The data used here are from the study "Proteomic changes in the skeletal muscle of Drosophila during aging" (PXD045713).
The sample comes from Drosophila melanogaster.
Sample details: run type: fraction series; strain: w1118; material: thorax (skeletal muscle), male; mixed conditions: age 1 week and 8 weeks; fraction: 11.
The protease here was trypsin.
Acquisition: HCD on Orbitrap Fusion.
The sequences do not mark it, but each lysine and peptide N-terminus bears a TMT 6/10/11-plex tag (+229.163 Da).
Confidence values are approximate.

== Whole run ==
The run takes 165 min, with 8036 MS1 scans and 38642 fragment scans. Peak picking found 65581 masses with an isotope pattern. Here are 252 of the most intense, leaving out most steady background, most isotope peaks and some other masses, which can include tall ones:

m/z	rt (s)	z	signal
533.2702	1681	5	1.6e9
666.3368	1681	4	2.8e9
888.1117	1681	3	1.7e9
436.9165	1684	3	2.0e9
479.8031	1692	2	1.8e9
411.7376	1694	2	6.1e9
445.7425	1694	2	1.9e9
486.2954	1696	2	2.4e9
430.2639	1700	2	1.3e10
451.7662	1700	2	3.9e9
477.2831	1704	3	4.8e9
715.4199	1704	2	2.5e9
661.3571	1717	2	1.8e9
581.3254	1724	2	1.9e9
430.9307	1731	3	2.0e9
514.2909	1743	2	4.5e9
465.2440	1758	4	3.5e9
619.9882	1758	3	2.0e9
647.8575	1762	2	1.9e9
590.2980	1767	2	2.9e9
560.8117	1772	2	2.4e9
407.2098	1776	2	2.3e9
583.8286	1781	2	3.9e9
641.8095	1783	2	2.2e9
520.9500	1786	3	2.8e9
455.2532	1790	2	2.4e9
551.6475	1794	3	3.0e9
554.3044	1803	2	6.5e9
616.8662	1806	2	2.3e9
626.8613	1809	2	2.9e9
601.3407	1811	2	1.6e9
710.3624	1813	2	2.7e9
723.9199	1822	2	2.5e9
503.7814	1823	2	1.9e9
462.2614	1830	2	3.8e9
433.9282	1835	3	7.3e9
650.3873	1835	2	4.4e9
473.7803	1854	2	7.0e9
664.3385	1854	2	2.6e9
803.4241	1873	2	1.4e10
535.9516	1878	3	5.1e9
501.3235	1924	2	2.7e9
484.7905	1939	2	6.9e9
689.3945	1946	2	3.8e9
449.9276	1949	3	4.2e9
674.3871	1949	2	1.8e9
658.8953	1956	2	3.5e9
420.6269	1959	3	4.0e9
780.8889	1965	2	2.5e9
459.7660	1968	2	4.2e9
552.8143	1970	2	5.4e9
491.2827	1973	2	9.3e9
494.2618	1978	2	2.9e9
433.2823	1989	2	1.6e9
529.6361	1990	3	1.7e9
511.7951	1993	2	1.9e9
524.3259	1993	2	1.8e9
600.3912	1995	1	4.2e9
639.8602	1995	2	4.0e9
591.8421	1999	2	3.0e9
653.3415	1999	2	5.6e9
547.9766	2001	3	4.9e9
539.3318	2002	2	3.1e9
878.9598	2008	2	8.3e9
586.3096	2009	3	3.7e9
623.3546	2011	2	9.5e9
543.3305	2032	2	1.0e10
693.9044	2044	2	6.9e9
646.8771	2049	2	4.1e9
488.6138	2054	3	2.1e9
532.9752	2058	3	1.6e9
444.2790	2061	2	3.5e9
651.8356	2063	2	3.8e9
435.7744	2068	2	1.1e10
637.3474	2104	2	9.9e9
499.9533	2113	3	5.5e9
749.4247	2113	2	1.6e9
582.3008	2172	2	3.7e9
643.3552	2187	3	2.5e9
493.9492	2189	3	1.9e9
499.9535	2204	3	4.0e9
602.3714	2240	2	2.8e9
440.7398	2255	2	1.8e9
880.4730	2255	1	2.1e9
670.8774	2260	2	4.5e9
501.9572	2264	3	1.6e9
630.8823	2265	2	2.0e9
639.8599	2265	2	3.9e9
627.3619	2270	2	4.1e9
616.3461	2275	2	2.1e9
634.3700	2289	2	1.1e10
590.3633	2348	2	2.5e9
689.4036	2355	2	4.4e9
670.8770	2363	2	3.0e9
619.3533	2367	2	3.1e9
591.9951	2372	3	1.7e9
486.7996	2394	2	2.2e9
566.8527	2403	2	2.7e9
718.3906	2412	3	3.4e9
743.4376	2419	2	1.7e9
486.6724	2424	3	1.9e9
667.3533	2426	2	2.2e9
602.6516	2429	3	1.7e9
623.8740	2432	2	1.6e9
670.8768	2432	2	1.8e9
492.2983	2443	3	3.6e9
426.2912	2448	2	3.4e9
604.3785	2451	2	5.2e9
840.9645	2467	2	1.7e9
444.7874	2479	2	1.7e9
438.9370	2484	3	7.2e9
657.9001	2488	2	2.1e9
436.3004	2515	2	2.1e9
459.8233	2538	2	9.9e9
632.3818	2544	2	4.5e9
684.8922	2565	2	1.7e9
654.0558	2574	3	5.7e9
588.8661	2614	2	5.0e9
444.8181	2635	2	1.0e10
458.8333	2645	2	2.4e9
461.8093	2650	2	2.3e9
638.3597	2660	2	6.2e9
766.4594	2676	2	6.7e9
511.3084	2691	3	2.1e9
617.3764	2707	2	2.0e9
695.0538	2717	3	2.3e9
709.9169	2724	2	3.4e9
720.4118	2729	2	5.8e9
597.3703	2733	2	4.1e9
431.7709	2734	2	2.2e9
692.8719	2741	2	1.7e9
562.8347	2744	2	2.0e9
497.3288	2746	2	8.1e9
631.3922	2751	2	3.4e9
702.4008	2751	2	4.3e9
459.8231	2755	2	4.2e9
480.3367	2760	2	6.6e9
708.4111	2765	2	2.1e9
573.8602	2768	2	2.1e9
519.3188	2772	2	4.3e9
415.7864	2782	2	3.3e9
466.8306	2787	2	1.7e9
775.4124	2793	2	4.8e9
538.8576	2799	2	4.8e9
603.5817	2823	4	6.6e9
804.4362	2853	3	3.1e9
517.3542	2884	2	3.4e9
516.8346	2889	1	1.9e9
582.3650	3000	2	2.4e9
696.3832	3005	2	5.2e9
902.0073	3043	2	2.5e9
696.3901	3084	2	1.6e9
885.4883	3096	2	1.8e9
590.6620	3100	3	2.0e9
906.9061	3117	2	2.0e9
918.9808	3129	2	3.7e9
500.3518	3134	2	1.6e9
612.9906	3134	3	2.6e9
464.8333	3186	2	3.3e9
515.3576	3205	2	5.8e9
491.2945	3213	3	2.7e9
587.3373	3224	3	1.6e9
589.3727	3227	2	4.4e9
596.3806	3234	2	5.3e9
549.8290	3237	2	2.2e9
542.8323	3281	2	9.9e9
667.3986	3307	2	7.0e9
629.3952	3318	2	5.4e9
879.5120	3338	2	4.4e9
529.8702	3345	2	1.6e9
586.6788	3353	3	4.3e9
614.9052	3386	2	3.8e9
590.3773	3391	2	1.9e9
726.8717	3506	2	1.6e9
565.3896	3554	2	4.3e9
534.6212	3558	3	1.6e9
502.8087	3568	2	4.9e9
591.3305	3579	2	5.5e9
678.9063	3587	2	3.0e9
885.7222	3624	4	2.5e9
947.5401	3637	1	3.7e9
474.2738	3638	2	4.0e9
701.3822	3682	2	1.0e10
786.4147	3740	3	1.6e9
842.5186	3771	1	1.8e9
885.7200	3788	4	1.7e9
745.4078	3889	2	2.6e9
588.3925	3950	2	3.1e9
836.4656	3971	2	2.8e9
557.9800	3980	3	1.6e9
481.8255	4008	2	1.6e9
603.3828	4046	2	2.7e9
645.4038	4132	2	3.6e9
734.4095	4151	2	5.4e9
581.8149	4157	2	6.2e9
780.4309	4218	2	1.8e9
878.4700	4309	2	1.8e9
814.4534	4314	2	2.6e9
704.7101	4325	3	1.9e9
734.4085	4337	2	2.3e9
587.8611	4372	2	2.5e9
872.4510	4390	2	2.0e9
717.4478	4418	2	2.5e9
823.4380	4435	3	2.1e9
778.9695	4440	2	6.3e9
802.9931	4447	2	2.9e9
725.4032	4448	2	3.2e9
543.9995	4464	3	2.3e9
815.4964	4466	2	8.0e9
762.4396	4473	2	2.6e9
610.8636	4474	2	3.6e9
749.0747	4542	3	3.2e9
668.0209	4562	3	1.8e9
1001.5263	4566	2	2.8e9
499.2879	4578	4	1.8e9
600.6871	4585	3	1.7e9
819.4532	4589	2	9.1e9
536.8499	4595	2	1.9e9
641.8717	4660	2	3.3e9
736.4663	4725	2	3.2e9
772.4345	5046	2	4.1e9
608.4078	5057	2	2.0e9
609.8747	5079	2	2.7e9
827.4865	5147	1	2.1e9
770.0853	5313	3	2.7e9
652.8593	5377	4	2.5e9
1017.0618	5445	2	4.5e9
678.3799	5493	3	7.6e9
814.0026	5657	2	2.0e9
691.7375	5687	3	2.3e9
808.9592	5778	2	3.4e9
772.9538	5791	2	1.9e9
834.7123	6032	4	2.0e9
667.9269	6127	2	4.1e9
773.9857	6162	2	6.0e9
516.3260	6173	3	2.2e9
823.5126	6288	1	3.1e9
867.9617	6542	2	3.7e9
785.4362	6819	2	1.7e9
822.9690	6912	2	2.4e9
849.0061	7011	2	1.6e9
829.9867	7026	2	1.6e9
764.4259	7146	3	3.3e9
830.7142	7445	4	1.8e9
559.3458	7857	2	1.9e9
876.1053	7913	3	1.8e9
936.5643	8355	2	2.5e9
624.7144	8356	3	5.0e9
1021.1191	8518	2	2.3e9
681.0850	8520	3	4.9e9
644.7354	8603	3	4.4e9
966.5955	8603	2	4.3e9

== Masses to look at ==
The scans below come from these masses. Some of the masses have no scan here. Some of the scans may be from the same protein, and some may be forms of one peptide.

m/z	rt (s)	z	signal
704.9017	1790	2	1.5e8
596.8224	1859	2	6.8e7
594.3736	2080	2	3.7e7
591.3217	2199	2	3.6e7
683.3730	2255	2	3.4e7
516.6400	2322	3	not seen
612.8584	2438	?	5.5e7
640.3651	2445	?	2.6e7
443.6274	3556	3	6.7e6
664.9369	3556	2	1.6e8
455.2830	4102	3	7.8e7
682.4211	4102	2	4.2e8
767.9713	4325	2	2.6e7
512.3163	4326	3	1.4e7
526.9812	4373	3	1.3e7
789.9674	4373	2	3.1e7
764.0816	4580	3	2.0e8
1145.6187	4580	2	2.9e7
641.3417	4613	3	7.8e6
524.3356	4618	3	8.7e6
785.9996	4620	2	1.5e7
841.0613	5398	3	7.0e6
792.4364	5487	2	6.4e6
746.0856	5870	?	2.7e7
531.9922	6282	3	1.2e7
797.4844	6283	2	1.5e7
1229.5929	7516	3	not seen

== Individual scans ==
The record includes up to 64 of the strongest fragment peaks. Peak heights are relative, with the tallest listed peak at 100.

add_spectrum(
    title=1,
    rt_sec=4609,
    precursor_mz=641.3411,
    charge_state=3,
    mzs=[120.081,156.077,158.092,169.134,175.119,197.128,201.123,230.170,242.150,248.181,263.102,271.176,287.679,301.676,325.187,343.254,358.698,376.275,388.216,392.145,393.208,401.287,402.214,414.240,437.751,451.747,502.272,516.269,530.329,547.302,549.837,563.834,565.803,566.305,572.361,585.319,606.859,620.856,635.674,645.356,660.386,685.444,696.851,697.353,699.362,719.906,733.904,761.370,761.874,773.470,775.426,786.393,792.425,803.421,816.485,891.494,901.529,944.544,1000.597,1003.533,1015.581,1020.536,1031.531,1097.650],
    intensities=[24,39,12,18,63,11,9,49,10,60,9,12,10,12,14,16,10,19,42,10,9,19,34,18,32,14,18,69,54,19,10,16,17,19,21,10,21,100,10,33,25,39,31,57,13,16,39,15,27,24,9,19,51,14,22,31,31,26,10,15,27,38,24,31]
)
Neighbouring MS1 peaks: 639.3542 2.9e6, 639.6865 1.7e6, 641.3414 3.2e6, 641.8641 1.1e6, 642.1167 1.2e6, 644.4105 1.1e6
Proposed peptide: RSENSVEVFDELLR
ID confidence: fairly confident, 90%
Ion assignments: y1 (175.119); y3 (401.287); y4 (530.329); y5 (645.356); y6 (792.425); y7 (891.494); y8 (1020.536); b3^2+ (301.676); b4^2+ (358.698); b5 (803.421); b5^2+ (402.214); b6^2+ (451.747); b7 (1031.531); b7^2+ (516.269); b8^2+ (565.803); b10^2+ (696.851); b11^2+ (761.370); y1-17 (158.092); y2-17 (271.176); b3-17 (585.319); b4-17 (699.362); b5-17 (786.393); b5-18^2+ (393.208); a5 (775.426); a7 (1003.533); precursor-17^3+ (635.674); int. FDE (392.145); immonium F (120.081); cleaved tag (230.170); b8^2+ 13C (566.305); b11^2+ 13C (761.874)

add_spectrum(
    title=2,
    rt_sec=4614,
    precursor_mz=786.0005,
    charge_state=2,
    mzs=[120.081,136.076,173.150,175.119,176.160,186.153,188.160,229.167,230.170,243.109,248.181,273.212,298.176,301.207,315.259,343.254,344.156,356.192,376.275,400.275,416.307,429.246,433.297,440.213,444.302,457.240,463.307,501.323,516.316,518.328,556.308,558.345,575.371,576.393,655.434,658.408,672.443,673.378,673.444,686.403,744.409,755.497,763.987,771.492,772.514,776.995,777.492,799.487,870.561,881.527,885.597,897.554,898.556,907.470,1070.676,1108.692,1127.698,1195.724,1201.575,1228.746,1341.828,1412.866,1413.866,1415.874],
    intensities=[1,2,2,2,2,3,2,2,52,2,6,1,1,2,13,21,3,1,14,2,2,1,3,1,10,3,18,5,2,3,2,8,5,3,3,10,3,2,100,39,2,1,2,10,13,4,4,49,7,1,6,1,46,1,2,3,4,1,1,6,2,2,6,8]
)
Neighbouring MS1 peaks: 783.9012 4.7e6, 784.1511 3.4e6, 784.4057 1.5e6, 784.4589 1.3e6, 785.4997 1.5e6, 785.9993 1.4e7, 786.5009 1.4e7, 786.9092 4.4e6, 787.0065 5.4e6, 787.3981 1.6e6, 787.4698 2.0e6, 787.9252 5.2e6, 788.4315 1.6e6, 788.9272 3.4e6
Proposed peptide: LTGGQLVPLSK
ID confidence: confident, 99%
Ion assignments: y1 (376.275); y2 (463.307); y3 (576.393); y4 (673.444); y5 (772.514); y6 (885.597); y8 (1070.676); y9 (1127.698); y10 (1228.746); b1 (343.254); b2 (444.302); b3 (501.323); b4 (558.345); b5 (686.403); b6 (799.487); b7 (898.556); b9 (1108.692); b10 (1195.724); y4-18 (655.434); b7-17 (881.527); a1 (315.259); a2 (416.307); a5 (658.408); a6 (771.492); a7 (870.561); precursor-18^2+ (776.995); precursor-17^2+ (777.492); int. GGQ (243.109); int. PLS (298.176); int. TGGQ (344.156); int. GGQL (356.192); cleaved tag (230.170)

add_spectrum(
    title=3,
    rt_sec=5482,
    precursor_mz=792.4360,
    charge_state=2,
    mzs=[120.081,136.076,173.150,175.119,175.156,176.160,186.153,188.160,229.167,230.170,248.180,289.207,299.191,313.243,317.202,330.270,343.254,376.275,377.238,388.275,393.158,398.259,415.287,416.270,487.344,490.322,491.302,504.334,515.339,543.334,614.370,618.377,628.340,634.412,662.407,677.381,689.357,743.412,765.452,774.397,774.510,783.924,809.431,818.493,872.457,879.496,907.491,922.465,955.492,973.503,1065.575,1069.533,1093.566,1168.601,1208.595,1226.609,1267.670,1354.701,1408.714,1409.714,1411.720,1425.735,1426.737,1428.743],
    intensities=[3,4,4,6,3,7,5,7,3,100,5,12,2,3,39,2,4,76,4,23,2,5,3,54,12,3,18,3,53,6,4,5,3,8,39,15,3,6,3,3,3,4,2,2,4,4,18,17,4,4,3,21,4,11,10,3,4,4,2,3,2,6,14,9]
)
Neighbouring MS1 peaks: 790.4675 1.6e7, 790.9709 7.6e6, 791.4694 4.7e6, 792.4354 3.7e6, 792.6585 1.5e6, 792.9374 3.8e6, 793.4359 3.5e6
Proposed peptide: SVVFMNWDK
ID confidence: confident, 99%
Ion assignments: y1 (376.275); y2 (491.302); y3 (677.381); y5 (922.465); y6 (1069.533); y7 (1168.601); y8 (1267.670); b1 (317.202); b2 (416.270); b3 (515.339); b4 (662.407); b6 (907.491); b7 (1093.566); b8 (1208.595); y4-17 (774.397); b2-18 (398.259); a1 (289.207); a2 (388.275); a3 (487.344); a4 (634.412); a6 (879.496); a7 (1065.575); precursor-17^2+ (783.924); int. FMN (393.158); immonium F (120.081); cleaved tag (230.170)

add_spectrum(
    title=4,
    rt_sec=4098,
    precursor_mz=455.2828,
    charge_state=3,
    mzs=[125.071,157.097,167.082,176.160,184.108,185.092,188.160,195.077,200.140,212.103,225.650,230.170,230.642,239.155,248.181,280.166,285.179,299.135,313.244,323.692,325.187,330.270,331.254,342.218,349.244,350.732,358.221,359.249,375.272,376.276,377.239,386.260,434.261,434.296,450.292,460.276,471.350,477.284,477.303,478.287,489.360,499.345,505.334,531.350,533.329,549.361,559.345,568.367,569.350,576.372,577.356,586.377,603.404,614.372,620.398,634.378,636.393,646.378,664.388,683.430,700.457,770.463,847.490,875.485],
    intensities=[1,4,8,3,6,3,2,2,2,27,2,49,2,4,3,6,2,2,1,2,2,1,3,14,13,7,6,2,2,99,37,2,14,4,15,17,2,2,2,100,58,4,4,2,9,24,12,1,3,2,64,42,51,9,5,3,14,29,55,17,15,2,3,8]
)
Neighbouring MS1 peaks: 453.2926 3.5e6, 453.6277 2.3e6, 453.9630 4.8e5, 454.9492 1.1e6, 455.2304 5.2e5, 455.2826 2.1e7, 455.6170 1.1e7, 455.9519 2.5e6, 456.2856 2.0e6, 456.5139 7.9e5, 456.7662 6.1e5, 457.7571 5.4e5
Proposed peptide: FTVSPNLK
ID confidence: confident, 99%
Ion assignments: y1 (376.276); y2 (489.360); y3 (603.404); y4 (700.457); y4^2+ (350.732); b1 (377.239); b2 (478.287); b3 (577.356); b4 (664.388); b6 (875.485); y1-17 (359.249); y2-18 (471.350); y3-17 (586.377); y4-17 (683.430); y4-17^2+ (342.218); y5-17 (770.463); b2-18 (460.276); b3-18 (559.345); b4-18 (646.378); a1 (349.244); a2 (450.292); a3 (549.361); a4 (636.393); a6 (847.490); int. SP-28 (157.097); int. SP-18 (167.082); int. PN-28 (184.108); int. SP (185.092); int. PN (212.103); int. SPN (299.135); int. PNL (325.187); cleaved tag (230.170)

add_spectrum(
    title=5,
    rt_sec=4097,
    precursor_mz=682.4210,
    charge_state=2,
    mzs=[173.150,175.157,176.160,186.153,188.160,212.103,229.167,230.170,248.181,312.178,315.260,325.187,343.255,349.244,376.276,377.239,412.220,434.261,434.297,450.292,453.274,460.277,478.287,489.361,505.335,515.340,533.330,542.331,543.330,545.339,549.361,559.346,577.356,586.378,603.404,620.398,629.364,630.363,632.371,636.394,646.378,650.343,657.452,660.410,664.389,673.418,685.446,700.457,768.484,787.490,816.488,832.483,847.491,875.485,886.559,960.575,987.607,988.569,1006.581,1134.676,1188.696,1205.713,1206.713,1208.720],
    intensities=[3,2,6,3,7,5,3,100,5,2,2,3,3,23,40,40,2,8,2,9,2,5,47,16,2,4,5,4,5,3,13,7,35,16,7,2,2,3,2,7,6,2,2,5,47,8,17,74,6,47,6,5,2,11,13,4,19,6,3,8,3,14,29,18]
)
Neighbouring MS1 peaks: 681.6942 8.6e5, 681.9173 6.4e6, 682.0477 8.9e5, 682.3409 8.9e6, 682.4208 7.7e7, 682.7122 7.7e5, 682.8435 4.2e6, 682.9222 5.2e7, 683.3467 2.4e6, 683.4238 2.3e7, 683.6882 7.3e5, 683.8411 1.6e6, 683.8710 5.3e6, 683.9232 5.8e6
Same neutral mass as scan 4, at another charge and at about the same time. Shared peaks include that scan's b2, b3, b4, b6, y1, y2, y3 and y4.
Proposed peptide: FTVSPNLK
ID confidence: confident, 99%
Ion assignments: y1 (376.276); y2 (489.361); y3 (603.404); y4 (700.457); y5 (787.490); y6 (886.559); y7 (987.607); b1 (377.239); b2 (478.287); b3 (577.356); b4 (664.389); b6 (875.485); b7 (988.569); y3-17 (586.378); b2-18 (460.277); b3-18 (559.346); b4-18 (646.378); a1 (349.244); a2 (450.292); a3 (549.361); a4 (636.394); a6 (847.491); a7 (960.575); precursor-18^2+ (673.418); int. PN (212.103); int. PNL (325.187); int. SPNL (412.220); cleaved tag (230.170)

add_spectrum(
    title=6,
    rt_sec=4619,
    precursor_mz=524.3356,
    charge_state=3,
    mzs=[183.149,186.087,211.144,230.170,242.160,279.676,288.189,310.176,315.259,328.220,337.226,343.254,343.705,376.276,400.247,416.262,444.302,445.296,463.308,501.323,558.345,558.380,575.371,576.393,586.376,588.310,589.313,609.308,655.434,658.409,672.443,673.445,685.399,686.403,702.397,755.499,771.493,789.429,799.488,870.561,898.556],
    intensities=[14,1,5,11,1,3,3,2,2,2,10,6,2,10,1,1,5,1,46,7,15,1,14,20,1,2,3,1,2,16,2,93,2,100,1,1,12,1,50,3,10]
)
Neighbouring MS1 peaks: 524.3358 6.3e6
The same neutral mass as scan 2, at another charge and at about the same time. Recurring here: scan 2's b4, b5, b6, b7, y1, y2, y3 and y4.
Proposed peptide: LTGGQLVPLSK
ID confidence: confident, 99%
Ion assignments: y1 (376.276); y2 (463.308); y3 (576.393); y4 (673.445); y4^2+ (337.226); b1 (343.254); b2 (444.302); b3 (501.323); b4 (558.345); b5 (686.403); b6 (799.488); b7 (898.556); y2-18 (445.296); y3-18 (558.380); y4-18 (655.434); y4-18^2+ (328.220); a1 (315.259); a5 (658.409); a6 (771.493); a7 (870.561); int. PL-28 (183.149); int. GQ (186.087); int. PL (211.144); cleaved tag (230.170)

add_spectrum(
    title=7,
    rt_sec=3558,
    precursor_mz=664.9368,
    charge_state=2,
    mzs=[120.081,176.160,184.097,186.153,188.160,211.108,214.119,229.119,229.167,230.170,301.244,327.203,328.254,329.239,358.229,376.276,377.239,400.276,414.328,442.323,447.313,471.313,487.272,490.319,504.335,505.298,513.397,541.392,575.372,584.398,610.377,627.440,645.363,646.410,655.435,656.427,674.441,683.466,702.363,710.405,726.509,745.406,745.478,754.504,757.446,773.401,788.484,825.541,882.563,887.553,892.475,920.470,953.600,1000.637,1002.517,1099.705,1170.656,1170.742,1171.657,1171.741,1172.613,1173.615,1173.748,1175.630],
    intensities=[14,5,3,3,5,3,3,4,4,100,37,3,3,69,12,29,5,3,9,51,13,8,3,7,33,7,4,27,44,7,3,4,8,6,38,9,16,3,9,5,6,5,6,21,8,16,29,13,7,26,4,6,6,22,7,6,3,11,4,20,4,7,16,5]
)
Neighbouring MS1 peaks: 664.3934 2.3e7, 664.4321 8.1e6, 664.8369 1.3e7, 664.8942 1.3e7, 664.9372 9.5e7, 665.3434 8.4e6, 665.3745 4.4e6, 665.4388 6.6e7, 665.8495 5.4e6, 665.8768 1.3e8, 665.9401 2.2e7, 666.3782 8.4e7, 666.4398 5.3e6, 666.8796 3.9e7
Proposed peptide: VIVNVAGAK
ID confidence: confident, 99%
Ion assignments: y1 (376.276); y2 (447.313); y3 (504.335); y4 (575.372); y5 (674.441); y6 (788.484); y7 (887.553); y8 (1000.637); b1 (329.239); b2 (442.323); b3 (541.392); b4 (655.435); b5 (754.504); b6 (825.541); b7 (882.563); b8 (953.600); a1 (301.244); a2 (414.328); a3 (513.397); a4 (627.440); a5 (726.509); precursor-17^2+ (656.427); int. VN (214.119); int. IVN (327.203); cleaved tag (230.170)

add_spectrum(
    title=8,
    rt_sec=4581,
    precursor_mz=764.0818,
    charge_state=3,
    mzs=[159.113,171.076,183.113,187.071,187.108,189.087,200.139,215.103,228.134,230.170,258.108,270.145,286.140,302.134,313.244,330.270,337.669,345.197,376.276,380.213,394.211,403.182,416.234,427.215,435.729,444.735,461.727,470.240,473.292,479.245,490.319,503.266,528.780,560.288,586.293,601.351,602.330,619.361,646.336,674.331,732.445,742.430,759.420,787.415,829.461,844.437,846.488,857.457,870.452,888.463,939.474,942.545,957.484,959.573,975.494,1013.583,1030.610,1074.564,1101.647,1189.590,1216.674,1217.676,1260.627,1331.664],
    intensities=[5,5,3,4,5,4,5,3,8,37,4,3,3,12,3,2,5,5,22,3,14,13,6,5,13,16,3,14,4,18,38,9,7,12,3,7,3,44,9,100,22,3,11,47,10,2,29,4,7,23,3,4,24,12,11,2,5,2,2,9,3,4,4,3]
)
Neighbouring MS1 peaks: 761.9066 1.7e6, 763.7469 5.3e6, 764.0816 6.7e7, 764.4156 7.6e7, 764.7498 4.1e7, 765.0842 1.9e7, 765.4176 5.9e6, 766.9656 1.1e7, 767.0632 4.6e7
Proposed peptide: DASGNITSVDAALNLENK
ID confidence: confident, 99%
Ion assignments: y1 (376.276); y2 (490.319); y3 (619.361); y4 (732.445); y5 (846.488); y6 (959.573); y7 (1030.610); y8 (1101.647); y9 (1216.674); b1 (345.197); b2 (416.234); b3 (503.266); b4 (560.288); b5 (674.331); b6 (787.415); b7 (888.463); b8 (975.494); b9 (1074.564); b10 (1189.590); b11 (1260.627); b12 (1331.664); y2-17 (473.292); y3-18 (601.351); y3-17 (602.330); y5-17 (829.461); y6-17 (942.545); y7-17 (1013.583); y14-17^2+ (857.457); b7-18 (870.452); b8-18 (957.484); a5 (646.336); a6 (759.420); int. SV-28 (159.113); int. TS-18 (171.076); int. DA (187.071); int. SV (187.108); int. TS (189.087); int. NI-28 (200.139); int. VD (215.103); int. NI (228.134); int. DAA (258.108); int. VDA (286.140); int. SVD (302.134); int. TSVD (403.182); cleaved tag (230.170); y9 13C (1217.676)

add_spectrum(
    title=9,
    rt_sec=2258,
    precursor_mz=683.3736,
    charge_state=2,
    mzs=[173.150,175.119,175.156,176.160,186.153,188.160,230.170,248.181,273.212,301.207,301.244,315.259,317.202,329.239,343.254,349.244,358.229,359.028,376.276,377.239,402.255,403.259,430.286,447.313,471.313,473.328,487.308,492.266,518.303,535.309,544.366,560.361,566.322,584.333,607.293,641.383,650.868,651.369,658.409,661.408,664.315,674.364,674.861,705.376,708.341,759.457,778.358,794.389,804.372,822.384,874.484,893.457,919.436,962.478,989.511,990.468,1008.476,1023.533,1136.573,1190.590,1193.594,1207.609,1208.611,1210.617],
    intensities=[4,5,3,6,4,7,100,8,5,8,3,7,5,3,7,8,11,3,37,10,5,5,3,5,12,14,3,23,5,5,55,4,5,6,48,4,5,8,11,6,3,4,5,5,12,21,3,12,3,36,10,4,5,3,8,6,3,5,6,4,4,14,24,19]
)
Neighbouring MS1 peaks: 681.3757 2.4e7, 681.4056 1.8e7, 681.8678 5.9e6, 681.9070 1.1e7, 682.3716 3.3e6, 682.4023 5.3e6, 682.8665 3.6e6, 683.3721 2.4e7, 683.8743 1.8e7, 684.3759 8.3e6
Proposed peptide: FDDTNPAK
ID confidence: confident, 99%
Ion assignments: y1 (376.276); y2 (447.313); y3 (544.366); y4 (658.409); y5 (759.457); y6 (874.484); y7 (989.511); b1 (377.239); b2 (492.266); b3 (607.293); b4 (708.341); b5 (822.384); b6 (919.436); b7 (990.468); y2-17 (430.286); y4-17 (641.383); b5-18 (804.372); a1 (349.244); a5 (794.389); a7 (962.478); precursor-18^2+ (674.364); precursor-17^2+ (674.861); cleaved tag (230.170)

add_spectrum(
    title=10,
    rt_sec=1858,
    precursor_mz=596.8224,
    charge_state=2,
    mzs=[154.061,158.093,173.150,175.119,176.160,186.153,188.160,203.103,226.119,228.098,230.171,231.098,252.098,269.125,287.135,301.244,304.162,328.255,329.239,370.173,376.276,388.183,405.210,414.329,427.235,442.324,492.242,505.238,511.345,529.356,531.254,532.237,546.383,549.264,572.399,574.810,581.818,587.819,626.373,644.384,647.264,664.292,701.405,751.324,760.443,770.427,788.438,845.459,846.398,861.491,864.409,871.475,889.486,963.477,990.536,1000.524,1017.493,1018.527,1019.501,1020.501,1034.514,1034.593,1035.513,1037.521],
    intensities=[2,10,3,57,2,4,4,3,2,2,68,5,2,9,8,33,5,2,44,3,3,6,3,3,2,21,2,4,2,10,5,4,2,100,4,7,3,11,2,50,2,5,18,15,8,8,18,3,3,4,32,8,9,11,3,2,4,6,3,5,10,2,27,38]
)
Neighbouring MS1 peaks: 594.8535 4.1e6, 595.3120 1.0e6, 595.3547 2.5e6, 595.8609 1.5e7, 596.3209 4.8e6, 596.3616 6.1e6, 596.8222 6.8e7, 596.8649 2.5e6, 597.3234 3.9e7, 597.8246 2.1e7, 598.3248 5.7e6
Proposed peptide: VLSDGSTER
ID confidence: confident, 99%
Ion assignments: y1 (175.119); y2 (304.162); y3 (405.210); y4 (492.242); y5 (549.264); y6 (664.292); y7 (751.324); y8 (864.409); b1 (329.239); b2 (442.324); b3 (529.356); b4 (644.384); b5 (701.405); b6 (788.438); b7 (889.486); b8 (1018.527); y1-17 (158.093); y2-17 (287.135); y3-17 (388.183); y5-18 (531.254); y5-17 (532.237); y6-17 (647.264); y8-18 (846.398); b3-18 (511.345); b4-18 (626.373); b6-18 (770.427); b7-18 (871.475); b8-18 (1000.524); a1 (301.244); a2 (414.329); a6 (760.443); a7 (861.491); a8 (990.536); precursor-18^2+ (587.819); int. TE-28 (203.103); int. TE (231.098); cleaved tag (230.171)

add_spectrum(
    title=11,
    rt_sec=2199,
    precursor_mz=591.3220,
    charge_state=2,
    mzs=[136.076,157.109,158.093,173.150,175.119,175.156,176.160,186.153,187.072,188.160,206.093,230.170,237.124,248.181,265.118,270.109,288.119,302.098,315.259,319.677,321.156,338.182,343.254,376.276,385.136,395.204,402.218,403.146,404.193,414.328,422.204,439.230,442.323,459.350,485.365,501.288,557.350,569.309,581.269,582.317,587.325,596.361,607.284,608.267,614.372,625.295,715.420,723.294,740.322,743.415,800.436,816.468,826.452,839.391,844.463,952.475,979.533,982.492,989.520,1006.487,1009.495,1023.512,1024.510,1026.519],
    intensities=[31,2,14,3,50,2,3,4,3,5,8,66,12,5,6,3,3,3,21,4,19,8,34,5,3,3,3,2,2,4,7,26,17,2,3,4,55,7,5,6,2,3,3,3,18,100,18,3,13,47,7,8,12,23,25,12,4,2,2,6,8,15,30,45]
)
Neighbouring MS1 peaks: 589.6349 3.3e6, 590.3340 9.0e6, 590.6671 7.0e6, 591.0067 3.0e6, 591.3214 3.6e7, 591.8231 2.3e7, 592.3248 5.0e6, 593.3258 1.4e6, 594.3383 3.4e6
Proposed peptide: LVDGETYR
ID confidence: confident, 99%
Ion assignments: y1 (175.119); y2 (338.182); y3 (439.230); y5 (625.295); y6 (740.322); y7 (839.391); b1 (343.254); b2 (442.323); b3 (557.350); b4 (614.372); b5 (743.415); b6 (844.463); y1-18 (157.109); y1-17 (158.093); y2-17 (321.156); y3-17 (422.204); y5-18 (607.284); y5-17 (608.267); y6-17 (723.294); b4-18 (596.361); b6-18 (826.452); b7-18 (989.520); a1 (315.259); a2 (414.328); a5 (715.420); a6 (816.468); precursor-18^2+ (582.317); int. GE (187.072); int. TY-28 (237.124); int. TY (265.118); int. GET-18 (270.109); int. GET (288.119); int. DGE (302.098); int. DGET (403.146); immonium Y (136.076); cleaved tag (230.170)

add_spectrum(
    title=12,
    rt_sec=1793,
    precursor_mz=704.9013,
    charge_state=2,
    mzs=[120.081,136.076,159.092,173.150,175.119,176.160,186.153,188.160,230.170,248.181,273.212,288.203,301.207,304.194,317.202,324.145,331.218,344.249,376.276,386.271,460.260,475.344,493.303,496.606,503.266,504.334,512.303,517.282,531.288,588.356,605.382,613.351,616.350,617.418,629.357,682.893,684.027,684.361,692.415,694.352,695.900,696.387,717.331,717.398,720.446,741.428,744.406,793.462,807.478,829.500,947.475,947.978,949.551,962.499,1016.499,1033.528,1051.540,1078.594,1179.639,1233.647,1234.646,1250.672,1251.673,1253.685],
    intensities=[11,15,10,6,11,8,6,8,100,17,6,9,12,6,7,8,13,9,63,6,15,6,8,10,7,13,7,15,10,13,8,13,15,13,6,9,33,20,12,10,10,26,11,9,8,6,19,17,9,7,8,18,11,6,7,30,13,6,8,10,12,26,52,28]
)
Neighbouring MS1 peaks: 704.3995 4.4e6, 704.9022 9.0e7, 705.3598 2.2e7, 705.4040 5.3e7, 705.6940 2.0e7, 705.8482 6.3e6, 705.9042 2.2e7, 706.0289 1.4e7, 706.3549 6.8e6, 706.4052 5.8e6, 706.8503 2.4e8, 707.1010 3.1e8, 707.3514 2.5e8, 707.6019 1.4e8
Proposed peptide: TEGVTSTGAK
ID confidence: fairly confident, 90%
Ion assignments: y1 (376.276); y3 (504.334); y4 (605.382); y5 (692.415); y6 (793.462); y8 (949.551); y9 (1078.594); b1 (331.218); b2 (460.260); b3 (517.282); b4 (616.350); b5 (717.398); b8 (962.499); b9 (1033.528); y4-17 (588.356); y9-17^2+ (531.288); precursor-18^2+ (695.900); precursor-17^2+ (696.387); cleaved tag (230.170)

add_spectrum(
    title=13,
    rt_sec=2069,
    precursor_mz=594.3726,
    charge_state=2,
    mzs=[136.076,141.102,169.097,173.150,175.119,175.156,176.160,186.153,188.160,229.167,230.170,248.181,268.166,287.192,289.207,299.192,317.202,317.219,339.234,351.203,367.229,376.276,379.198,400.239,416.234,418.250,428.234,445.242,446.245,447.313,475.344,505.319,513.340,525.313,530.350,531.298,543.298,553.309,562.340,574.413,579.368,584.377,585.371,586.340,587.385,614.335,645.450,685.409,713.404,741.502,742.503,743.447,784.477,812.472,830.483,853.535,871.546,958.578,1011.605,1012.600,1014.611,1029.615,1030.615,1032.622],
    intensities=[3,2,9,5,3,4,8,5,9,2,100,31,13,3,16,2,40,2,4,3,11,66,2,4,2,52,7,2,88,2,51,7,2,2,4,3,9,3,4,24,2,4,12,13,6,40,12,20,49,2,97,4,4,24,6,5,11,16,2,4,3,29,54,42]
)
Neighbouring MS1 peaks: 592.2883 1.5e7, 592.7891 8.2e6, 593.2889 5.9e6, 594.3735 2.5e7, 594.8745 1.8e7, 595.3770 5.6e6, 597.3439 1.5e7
Proposed peptide: SEPAVVK
ID confidence: confident, 99%
Ion assignments: y1 (376.276); y2 (475.344); y3 (574.413); y4 (645.450); y5 (742.503); y6 (871.546); b1 (317.202); b2 (446.245); b3 (543.298); b4 (614.335); b5 (713.404); b6 (812.472); y6-18 (853.535); b2-18 (428.234); a1 (289.207); a2 (418.250); a4 (586.340); a5 (685.409); a6 (784.477); precursor-18^2+ (585.371); int. PA-28 (141.102); int. PA (169.097); int. PAV (268.166); cleaved tag (230.170)

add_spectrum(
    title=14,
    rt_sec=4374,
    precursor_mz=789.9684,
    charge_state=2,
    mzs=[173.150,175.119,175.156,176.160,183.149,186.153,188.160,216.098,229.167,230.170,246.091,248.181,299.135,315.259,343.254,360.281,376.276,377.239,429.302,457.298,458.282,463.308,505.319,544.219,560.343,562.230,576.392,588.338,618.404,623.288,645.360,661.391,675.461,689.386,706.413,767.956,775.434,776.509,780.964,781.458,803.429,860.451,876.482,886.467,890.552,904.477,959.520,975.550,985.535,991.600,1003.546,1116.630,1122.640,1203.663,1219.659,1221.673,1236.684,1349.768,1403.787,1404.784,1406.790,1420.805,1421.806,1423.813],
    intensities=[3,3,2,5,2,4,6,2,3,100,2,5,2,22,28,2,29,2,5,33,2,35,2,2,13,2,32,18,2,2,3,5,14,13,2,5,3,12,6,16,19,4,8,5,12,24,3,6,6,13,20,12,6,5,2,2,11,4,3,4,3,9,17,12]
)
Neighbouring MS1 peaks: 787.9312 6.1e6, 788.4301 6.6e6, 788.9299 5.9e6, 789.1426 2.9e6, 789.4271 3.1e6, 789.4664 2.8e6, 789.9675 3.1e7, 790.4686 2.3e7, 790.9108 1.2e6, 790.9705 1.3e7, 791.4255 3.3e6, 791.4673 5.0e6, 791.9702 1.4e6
Proposed peptide: LNMTNTVLSK
ID confidence: confident, 99%
Ion assignments: y1 (376.276); y2 (463.308); y3 (576.392); y4 (675.461); y5 (776.509); y6 (890.552); y7 (991.600); y8 (1122.640); y9 (1236.684); b1 (343.254); b2 (457.298); b3 (588.338); b4 (689.386); b5 (803.429); b6 (904.477); b7 (1003.546); b8 (1116.630); b9 (1203.663); y9-17 (1219.659); b6-18 (886.467); b7-18 (985.535); a1 (315.259); a2 (429.302); a3 (560.343); a4 (661.391); a5 (775.434); a6 (876.482); a7 (975.550); precursor-18^2+ (780.964); precursor-17^2+ (781.458); int. TN (216.098); int. NM (246.091); cleaved tag (230.170)

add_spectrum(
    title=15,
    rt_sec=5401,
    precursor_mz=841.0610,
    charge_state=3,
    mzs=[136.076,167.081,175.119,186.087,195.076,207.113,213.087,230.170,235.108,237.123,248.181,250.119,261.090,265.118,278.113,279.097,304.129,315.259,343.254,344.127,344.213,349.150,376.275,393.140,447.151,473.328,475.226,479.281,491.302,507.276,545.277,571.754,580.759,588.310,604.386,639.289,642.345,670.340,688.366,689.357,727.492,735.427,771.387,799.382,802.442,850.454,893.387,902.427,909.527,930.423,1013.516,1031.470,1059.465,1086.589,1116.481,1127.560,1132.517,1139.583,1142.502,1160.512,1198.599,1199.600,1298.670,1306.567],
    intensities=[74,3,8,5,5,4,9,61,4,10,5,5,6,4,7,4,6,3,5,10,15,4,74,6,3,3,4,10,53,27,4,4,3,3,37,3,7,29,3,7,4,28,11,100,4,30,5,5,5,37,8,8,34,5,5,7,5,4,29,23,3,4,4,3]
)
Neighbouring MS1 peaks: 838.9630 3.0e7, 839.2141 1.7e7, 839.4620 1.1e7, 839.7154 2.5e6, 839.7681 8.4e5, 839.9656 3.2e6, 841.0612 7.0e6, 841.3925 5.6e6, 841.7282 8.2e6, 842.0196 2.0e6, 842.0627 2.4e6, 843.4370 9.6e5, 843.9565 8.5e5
Proposed peptide: NYYEMETYANYDMLDK
ID confidence: confident, 99%
Ion assignments: y1 (376.275); y2 (491.302); y3 (604.386); y4 (735.427); y5 (850.454); y6 (1013.516); y7 (1127.560); y8 (1198.599); b1 (344.213); b2 (507.276); b3 (670.340); b4 (799.382); b5 (930.423); b6 (1059.465); b7 (1160.512); b7-18 (1142.502); a2 (479.281); a3 (642.345); a4 (771.387); a5 (902.427); a6 (1031.470); a7 (1132.517); int. AN (186.087); int. YA-28 (207.113); int. YA (235.108); int. TY-28 (237.123); int. NY-28 (250.119); int. EM (261.090); int. TY (265.118); int. NY (278.113); int. YD (279.097); int. YAN (349.150); int. NYD (393.140); immonium Y (136.076); cleaved tag (230.170); y8 13C (1199.600)

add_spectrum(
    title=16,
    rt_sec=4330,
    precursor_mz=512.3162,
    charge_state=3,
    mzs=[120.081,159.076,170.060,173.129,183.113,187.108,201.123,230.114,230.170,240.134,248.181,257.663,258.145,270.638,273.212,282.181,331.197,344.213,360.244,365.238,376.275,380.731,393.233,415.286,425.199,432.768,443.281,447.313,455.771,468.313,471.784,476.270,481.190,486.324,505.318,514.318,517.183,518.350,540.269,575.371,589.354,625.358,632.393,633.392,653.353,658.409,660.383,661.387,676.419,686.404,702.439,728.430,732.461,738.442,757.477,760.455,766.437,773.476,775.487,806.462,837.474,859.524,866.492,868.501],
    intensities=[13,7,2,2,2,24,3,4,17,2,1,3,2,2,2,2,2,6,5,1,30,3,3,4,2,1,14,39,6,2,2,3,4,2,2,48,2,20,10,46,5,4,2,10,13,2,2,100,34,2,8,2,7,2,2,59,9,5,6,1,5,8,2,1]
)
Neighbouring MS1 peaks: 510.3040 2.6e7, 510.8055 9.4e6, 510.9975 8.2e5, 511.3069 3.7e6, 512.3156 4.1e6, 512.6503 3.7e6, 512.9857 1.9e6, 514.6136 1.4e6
Proposed peptide: NVAFVVTGAAK
ID confidence: confident, 99%
Ion assignments: y1 (376.275); y2 (447.313); y3 (518.350); y4 (575.371); y5 (676.419); y6 (775.487); b1 (344.213); b2 (443.281); b3 (514.318); b4 (661.387); b5 (760.455); b6 (859.524); y5-18 (658.409); y6-18 (757.477); a2 (415.286); a3 (486.324); a4 (633.392); a5 (732.461); int. TG (159.076); int. VT-28 (173.129); int. VT-18 (183.113); int. VT (201.123); int. TGA (230.114); int. VTG-18 (240.134); int. VTG (258.145); immonium F (120.081); cleaved tag (230.170)

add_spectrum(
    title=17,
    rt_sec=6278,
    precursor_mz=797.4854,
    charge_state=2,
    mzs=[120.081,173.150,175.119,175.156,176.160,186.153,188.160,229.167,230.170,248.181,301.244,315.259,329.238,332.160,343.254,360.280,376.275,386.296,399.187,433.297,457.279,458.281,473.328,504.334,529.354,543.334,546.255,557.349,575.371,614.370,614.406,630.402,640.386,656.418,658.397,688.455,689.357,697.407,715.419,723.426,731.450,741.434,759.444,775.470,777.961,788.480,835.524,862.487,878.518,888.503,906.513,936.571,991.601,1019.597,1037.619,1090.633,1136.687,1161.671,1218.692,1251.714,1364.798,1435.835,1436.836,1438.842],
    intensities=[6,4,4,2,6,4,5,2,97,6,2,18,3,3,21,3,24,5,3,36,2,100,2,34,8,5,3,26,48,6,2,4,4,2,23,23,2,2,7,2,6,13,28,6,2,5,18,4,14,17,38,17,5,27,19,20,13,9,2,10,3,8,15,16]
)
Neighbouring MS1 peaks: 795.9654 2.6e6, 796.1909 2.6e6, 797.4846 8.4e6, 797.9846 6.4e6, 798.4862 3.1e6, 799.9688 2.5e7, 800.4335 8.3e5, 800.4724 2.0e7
Proposed peptide: LDVTTFIAAGK
ID confidence: confident, 99%
Ion assignments: y1 (376.275); y2 (433.297); y3 (504.334); y4 (575.371); y5 (688.455); y6 (835.524); y7 (936.571); y8 (1037.619); y9 (1136.687); y10 (1251.714); b1 (343.254); b2 (458.281); b3 (557.349); b4 (658.397); b5 (759.444); b6 (906.513); b7 (1019.597); b8 (1090.633); b9 (1161.671); b10 (1218.692); b4-18 (640.386); b5-18 (741.434); b6-18 (888.503); a1 (315.259); a3 (529.354); a4 (630.402); a5 (731.450); a6 (878.518); a7 (991.601); precursor-18^2+ (788.480); immonium F (120.081); cleaved tag (230.170)

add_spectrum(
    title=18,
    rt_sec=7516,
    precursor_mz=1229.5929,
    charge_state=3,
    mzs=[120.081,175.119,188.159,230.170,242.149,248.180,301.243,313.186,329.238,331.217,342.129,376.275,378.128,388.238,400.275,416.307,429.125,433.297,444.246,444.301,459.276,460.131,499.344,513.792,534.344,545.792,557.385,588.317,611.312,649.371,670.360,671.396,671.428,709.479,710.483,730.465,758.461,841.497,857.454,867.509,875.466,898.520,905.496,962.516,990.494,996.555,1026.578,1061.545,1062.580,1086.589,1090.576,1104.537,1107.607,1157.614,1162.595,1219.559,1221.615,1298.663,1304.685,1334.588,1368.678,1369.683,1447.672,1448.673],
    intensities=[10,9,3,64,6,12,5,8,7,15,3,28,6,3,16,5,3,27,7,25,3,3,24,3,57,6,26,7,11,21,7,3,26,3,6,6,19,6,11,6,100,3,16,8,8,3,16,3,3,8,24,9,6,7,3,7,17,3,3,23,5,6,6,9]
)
Proposed peptide: TILNSM[+15.9949]GQMFDDSELQALIDDNDPEDTGK
ID confidence: confident, 99%
Ion assignments: y1 (376.275); y2 (433.297); y3 (534.344); y4 (649.371); y6 (875.466); y7 (990.494); y8 (1104.537); y9 (1219.559); y10 (1334.588); y11 (1447.672); b1 (331.217); b2 (444.301); b3 (557.385); b4 (671.428); b5 (758.461); b6 (905.496); b7 (962.516); b8 (1090.576); b9 (1221.615); b10 (1368.678); y6-18 (857.454); b6-64 (841.497); b7-64 (898.520); b8-64 (1026.578); b9-64 (1157.614); b10-64 (1304.685); a2 (416.307); a5 (730.465); a8 (1062.580); int. LQ (242.149); int. LQA (313.186); int. DPE (342.129); int. FDD (378.128); int. DDND (460.131); immonium F (120.081); cleaved tag (230.170); b10 13C (1369.683); y11 13C (1448.673)

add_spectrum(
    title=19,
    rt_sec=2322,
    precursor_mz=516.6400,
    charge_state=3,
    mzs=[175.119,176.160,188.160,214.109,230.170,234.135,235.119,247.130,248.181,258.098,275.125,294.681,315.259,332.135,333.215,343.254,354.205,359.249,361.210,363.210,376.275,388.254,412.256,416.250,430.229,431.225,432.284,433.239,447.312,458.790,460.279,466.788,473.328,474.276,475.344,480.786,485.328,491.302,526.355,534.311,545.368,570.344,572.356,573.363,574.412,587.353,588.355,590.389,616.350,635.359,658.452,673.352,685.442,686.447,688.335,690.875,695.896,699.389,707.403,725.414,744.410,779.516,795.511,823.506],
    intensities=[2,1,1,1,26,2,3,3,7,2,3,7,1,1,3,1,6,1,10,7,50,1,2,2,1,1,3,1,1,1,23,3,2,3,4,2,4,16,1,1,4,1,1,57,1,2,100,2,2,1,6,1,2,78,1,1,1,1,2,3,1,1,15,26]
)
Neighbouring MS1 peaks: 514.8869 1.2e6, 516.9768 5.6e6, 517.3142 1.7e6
Proposed peptide: MVLLHHPDK
ID confidence: fairly confident, 90%
Ion assignments: y1 (376.275); y2 (491.302); y3 (588.355); y3^2+ (294.681); y4 (725.414); y4^2+ (363.210); b1 (361.210); b2 (460.279); b3 (573.363); b4 (686.447); b5 (823.506); b5^2+ (412.256); b6^2+ (480.786); y1-17 (359.249); y2-17 (474.276); y3-18 (570.344); y4-18 (707.403); y4-18^2+ (354.205); a1 (333.215); a2 (432.284); a3 (545.368); a4 (658.452); a5 (795.511); int. HP (235.119); int. HH-28 (247.130); int. HH (275.125); cleaved tag (230.170)

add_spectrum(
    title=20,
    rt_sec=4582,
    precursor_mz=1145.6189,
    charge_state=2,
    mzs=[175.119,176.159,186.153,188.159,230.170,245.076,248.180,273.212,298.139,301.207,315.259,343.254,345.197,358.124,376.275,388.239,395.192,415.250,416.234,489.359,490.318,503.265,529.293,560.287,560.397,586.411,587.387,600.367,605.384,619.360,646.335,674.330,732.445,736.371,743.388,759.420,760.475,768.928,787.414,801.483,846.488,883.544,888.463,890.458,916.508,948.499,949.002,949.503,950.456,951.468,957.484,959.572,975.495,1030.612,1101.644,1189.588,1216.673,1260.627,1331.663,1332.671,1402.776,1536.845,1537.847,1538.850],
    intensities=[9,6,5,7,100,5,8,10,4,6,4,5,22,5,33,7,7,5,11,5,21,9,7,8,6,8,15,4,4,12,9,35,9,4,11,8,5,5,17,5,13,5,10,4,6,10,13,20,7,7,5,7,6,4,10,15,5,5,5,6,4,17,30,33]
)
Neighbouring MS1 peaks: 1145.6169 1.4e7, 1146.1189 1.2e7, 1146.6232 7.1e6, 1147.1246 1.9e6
The same neutral mass as scan 8, in a different charge state and at about the same time. Shared peaks include scan 8's y2, y3, y4, y5, y6, y7, y8 and y9.
Proposed peptide: DASGNITSVDAALNLENK
ID confidence: confident, 99%
Ion assignments: y1 (376.275); y2 (490.318); y3 (619.360); y4 (732.445); y5 (846.488); y6 (959.572); y7 (1030.612); y8 (1101.644); y9 (1216.673); y11 (1402.776); b1 (345.197); b2 (416.234); b3 (503.265); b4 (560.287); b5 (674.330); b6 (787.414); b7 (888.463); b8 (975.495); b10 (1189.588); b11 (1260.627); b12 (1331.663); b8-18 (957.484); a2 (388.239); a5 (646.335); a6 (759.420); cleaved tag (230.170); b12 13C (1332.671)

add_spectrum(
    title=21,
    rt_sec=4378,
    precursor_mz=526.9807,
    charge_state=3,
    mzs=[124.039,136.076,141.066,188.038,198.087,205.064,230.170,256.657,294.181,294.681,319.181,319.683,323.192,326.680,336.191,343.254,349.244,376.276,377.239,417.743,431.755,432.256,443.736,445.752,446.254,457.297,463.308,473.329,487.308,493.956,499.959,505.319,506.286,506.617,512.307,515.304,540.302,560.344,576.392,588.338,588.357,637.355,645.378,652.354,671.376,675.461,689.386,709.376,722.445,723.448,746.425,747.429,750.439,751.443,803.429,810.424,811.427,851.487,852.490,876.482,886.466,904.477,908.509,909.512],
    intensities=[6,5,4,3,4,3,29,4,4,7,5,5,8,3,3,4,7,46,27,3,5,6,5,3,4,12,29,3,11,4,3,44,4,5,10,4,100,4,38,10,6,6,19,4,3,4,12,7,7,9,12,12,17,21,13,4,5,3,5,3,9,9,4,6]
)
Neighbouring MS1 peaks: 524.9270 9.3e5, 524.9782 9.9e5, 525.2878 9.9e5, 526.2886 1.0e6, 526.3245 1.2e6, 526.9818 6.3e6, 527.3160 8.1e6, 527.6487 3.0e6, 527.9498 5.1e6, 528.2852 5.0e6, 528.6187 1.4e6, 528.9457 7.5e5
Same neutral mass as scan 14, at another charge and at about the same time. Shared peaks include scan 14's b3, b4, b5, b6, y1, y2, y3 and y4.
Proposed peptide: LNMTNTVLSK
ID confidence: confident, 99%
Ion assignments: y1 (376.276); y2 (463.308); y3 (576.392); y4 (675.461); b1 (343.254); b2 (457.297); b3 (588.338); b4 (689.386); b5 (803.429); b6 (904.477); b4-18 (671.376); b6-18 (886.466); a3 (560.344); a6 (876.482); cleaved tag (230.170)

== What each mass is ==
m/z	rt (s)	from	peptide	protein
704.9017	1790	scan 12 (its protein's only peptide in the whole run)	TEGVTSTGAK	fus-RE (rests on one peptide)
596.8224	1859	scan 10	VLSDGSTER	DUF753 domain-containing protein (Q8MLU9)
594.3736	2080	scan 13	SEPAVVK	GluProRS
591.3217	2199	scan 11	LVDGETYR	DUF753 domain-containing protein (Q8MLU9)
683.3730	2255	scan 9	FDDTNPAK	GluProRS
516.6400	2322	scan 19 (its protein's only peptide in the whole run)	MVLLHHPDK	LD23875p (Q9VP77) (rests on one peptide)
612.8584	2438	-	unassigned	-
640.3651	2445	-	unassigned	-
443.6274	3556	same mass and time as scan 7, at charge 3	VIVNVAGAK	GluProRS
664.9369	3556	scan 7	VIVNVAGAK	GluProRS
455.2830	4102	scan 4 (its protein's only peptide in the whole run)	FTVSPNLK	Scot (rests on one peptide)
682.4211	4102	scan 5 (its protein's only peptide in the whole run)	FTVSPNLK	Scot (rests on one peptide)
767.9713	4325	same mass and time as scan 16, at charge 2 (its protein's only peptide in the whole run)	NVAFVVTGAAK	Pgls (rests on one peptide)
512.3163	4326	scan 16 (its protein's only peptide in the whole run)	NVAFVVTGAAK	Pgls (rests on one peptide)
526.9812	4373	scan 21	LNMTNTVLSK	GluProRS
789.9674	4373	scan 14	LNMTNTVLSK	GluProRS
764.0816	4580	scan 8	DASGNITSVDAALNLENK	GluProRS
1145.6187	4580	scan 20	DASGNITSVDAALNLENK	GluProRS
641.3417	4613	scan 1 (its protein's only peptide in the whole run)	RSENSVEVFDELLR	Sugar phosphate phosphatase (Q9W298) (rests on one peptide)
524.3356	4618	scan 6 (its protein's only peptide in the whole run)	LTGGQLVPLSK	trypsin (B9EQZ1) (rests on one peptide)
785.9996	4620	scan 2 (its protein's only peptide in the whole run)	LTGGQLVPLSK	trypsin (B9EQZ1) (rests on one peptide)
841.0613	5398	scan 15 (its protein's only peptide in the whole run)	NYYEMETYANYDMLDK	Lsp1beta (rests on one peptide)
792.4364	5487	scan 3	SVVFMNWDK	GluProRS
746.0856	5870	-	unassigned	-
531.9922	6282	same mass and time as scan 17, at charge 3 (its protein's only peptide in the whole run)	LDVTTFIAAGK	Cbs (rests on one peptide)
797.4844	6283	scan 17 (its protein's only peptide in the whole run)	LDVTTFIAAGK	Cbs (rests on one peptide)
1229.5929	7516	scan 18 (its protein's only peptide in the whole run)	TILNSM[+15.9949]GQMFDDSELQALIDDNDPEDTGK	TpnC25D (rests on one peptide)

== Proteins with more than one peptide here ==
- Scans 3, 7, 8, 9, 13, 14, 20 and 21: 6 peptides of Bifunctional glutamate/proline--tRNA ligase (GluProRS, P28668). These scans cover residues 242-249, 432-441, 489-497, 522-530, 588-605 and 1100-1106 of its 1714 residues.
- Scans 10 and 11: 2 peptides of DUF753 domain-containing protein (Dmel\CG13492, Q8MLU9). These scans cover residues 816-823 and 1999-2007 of its 2979 residues.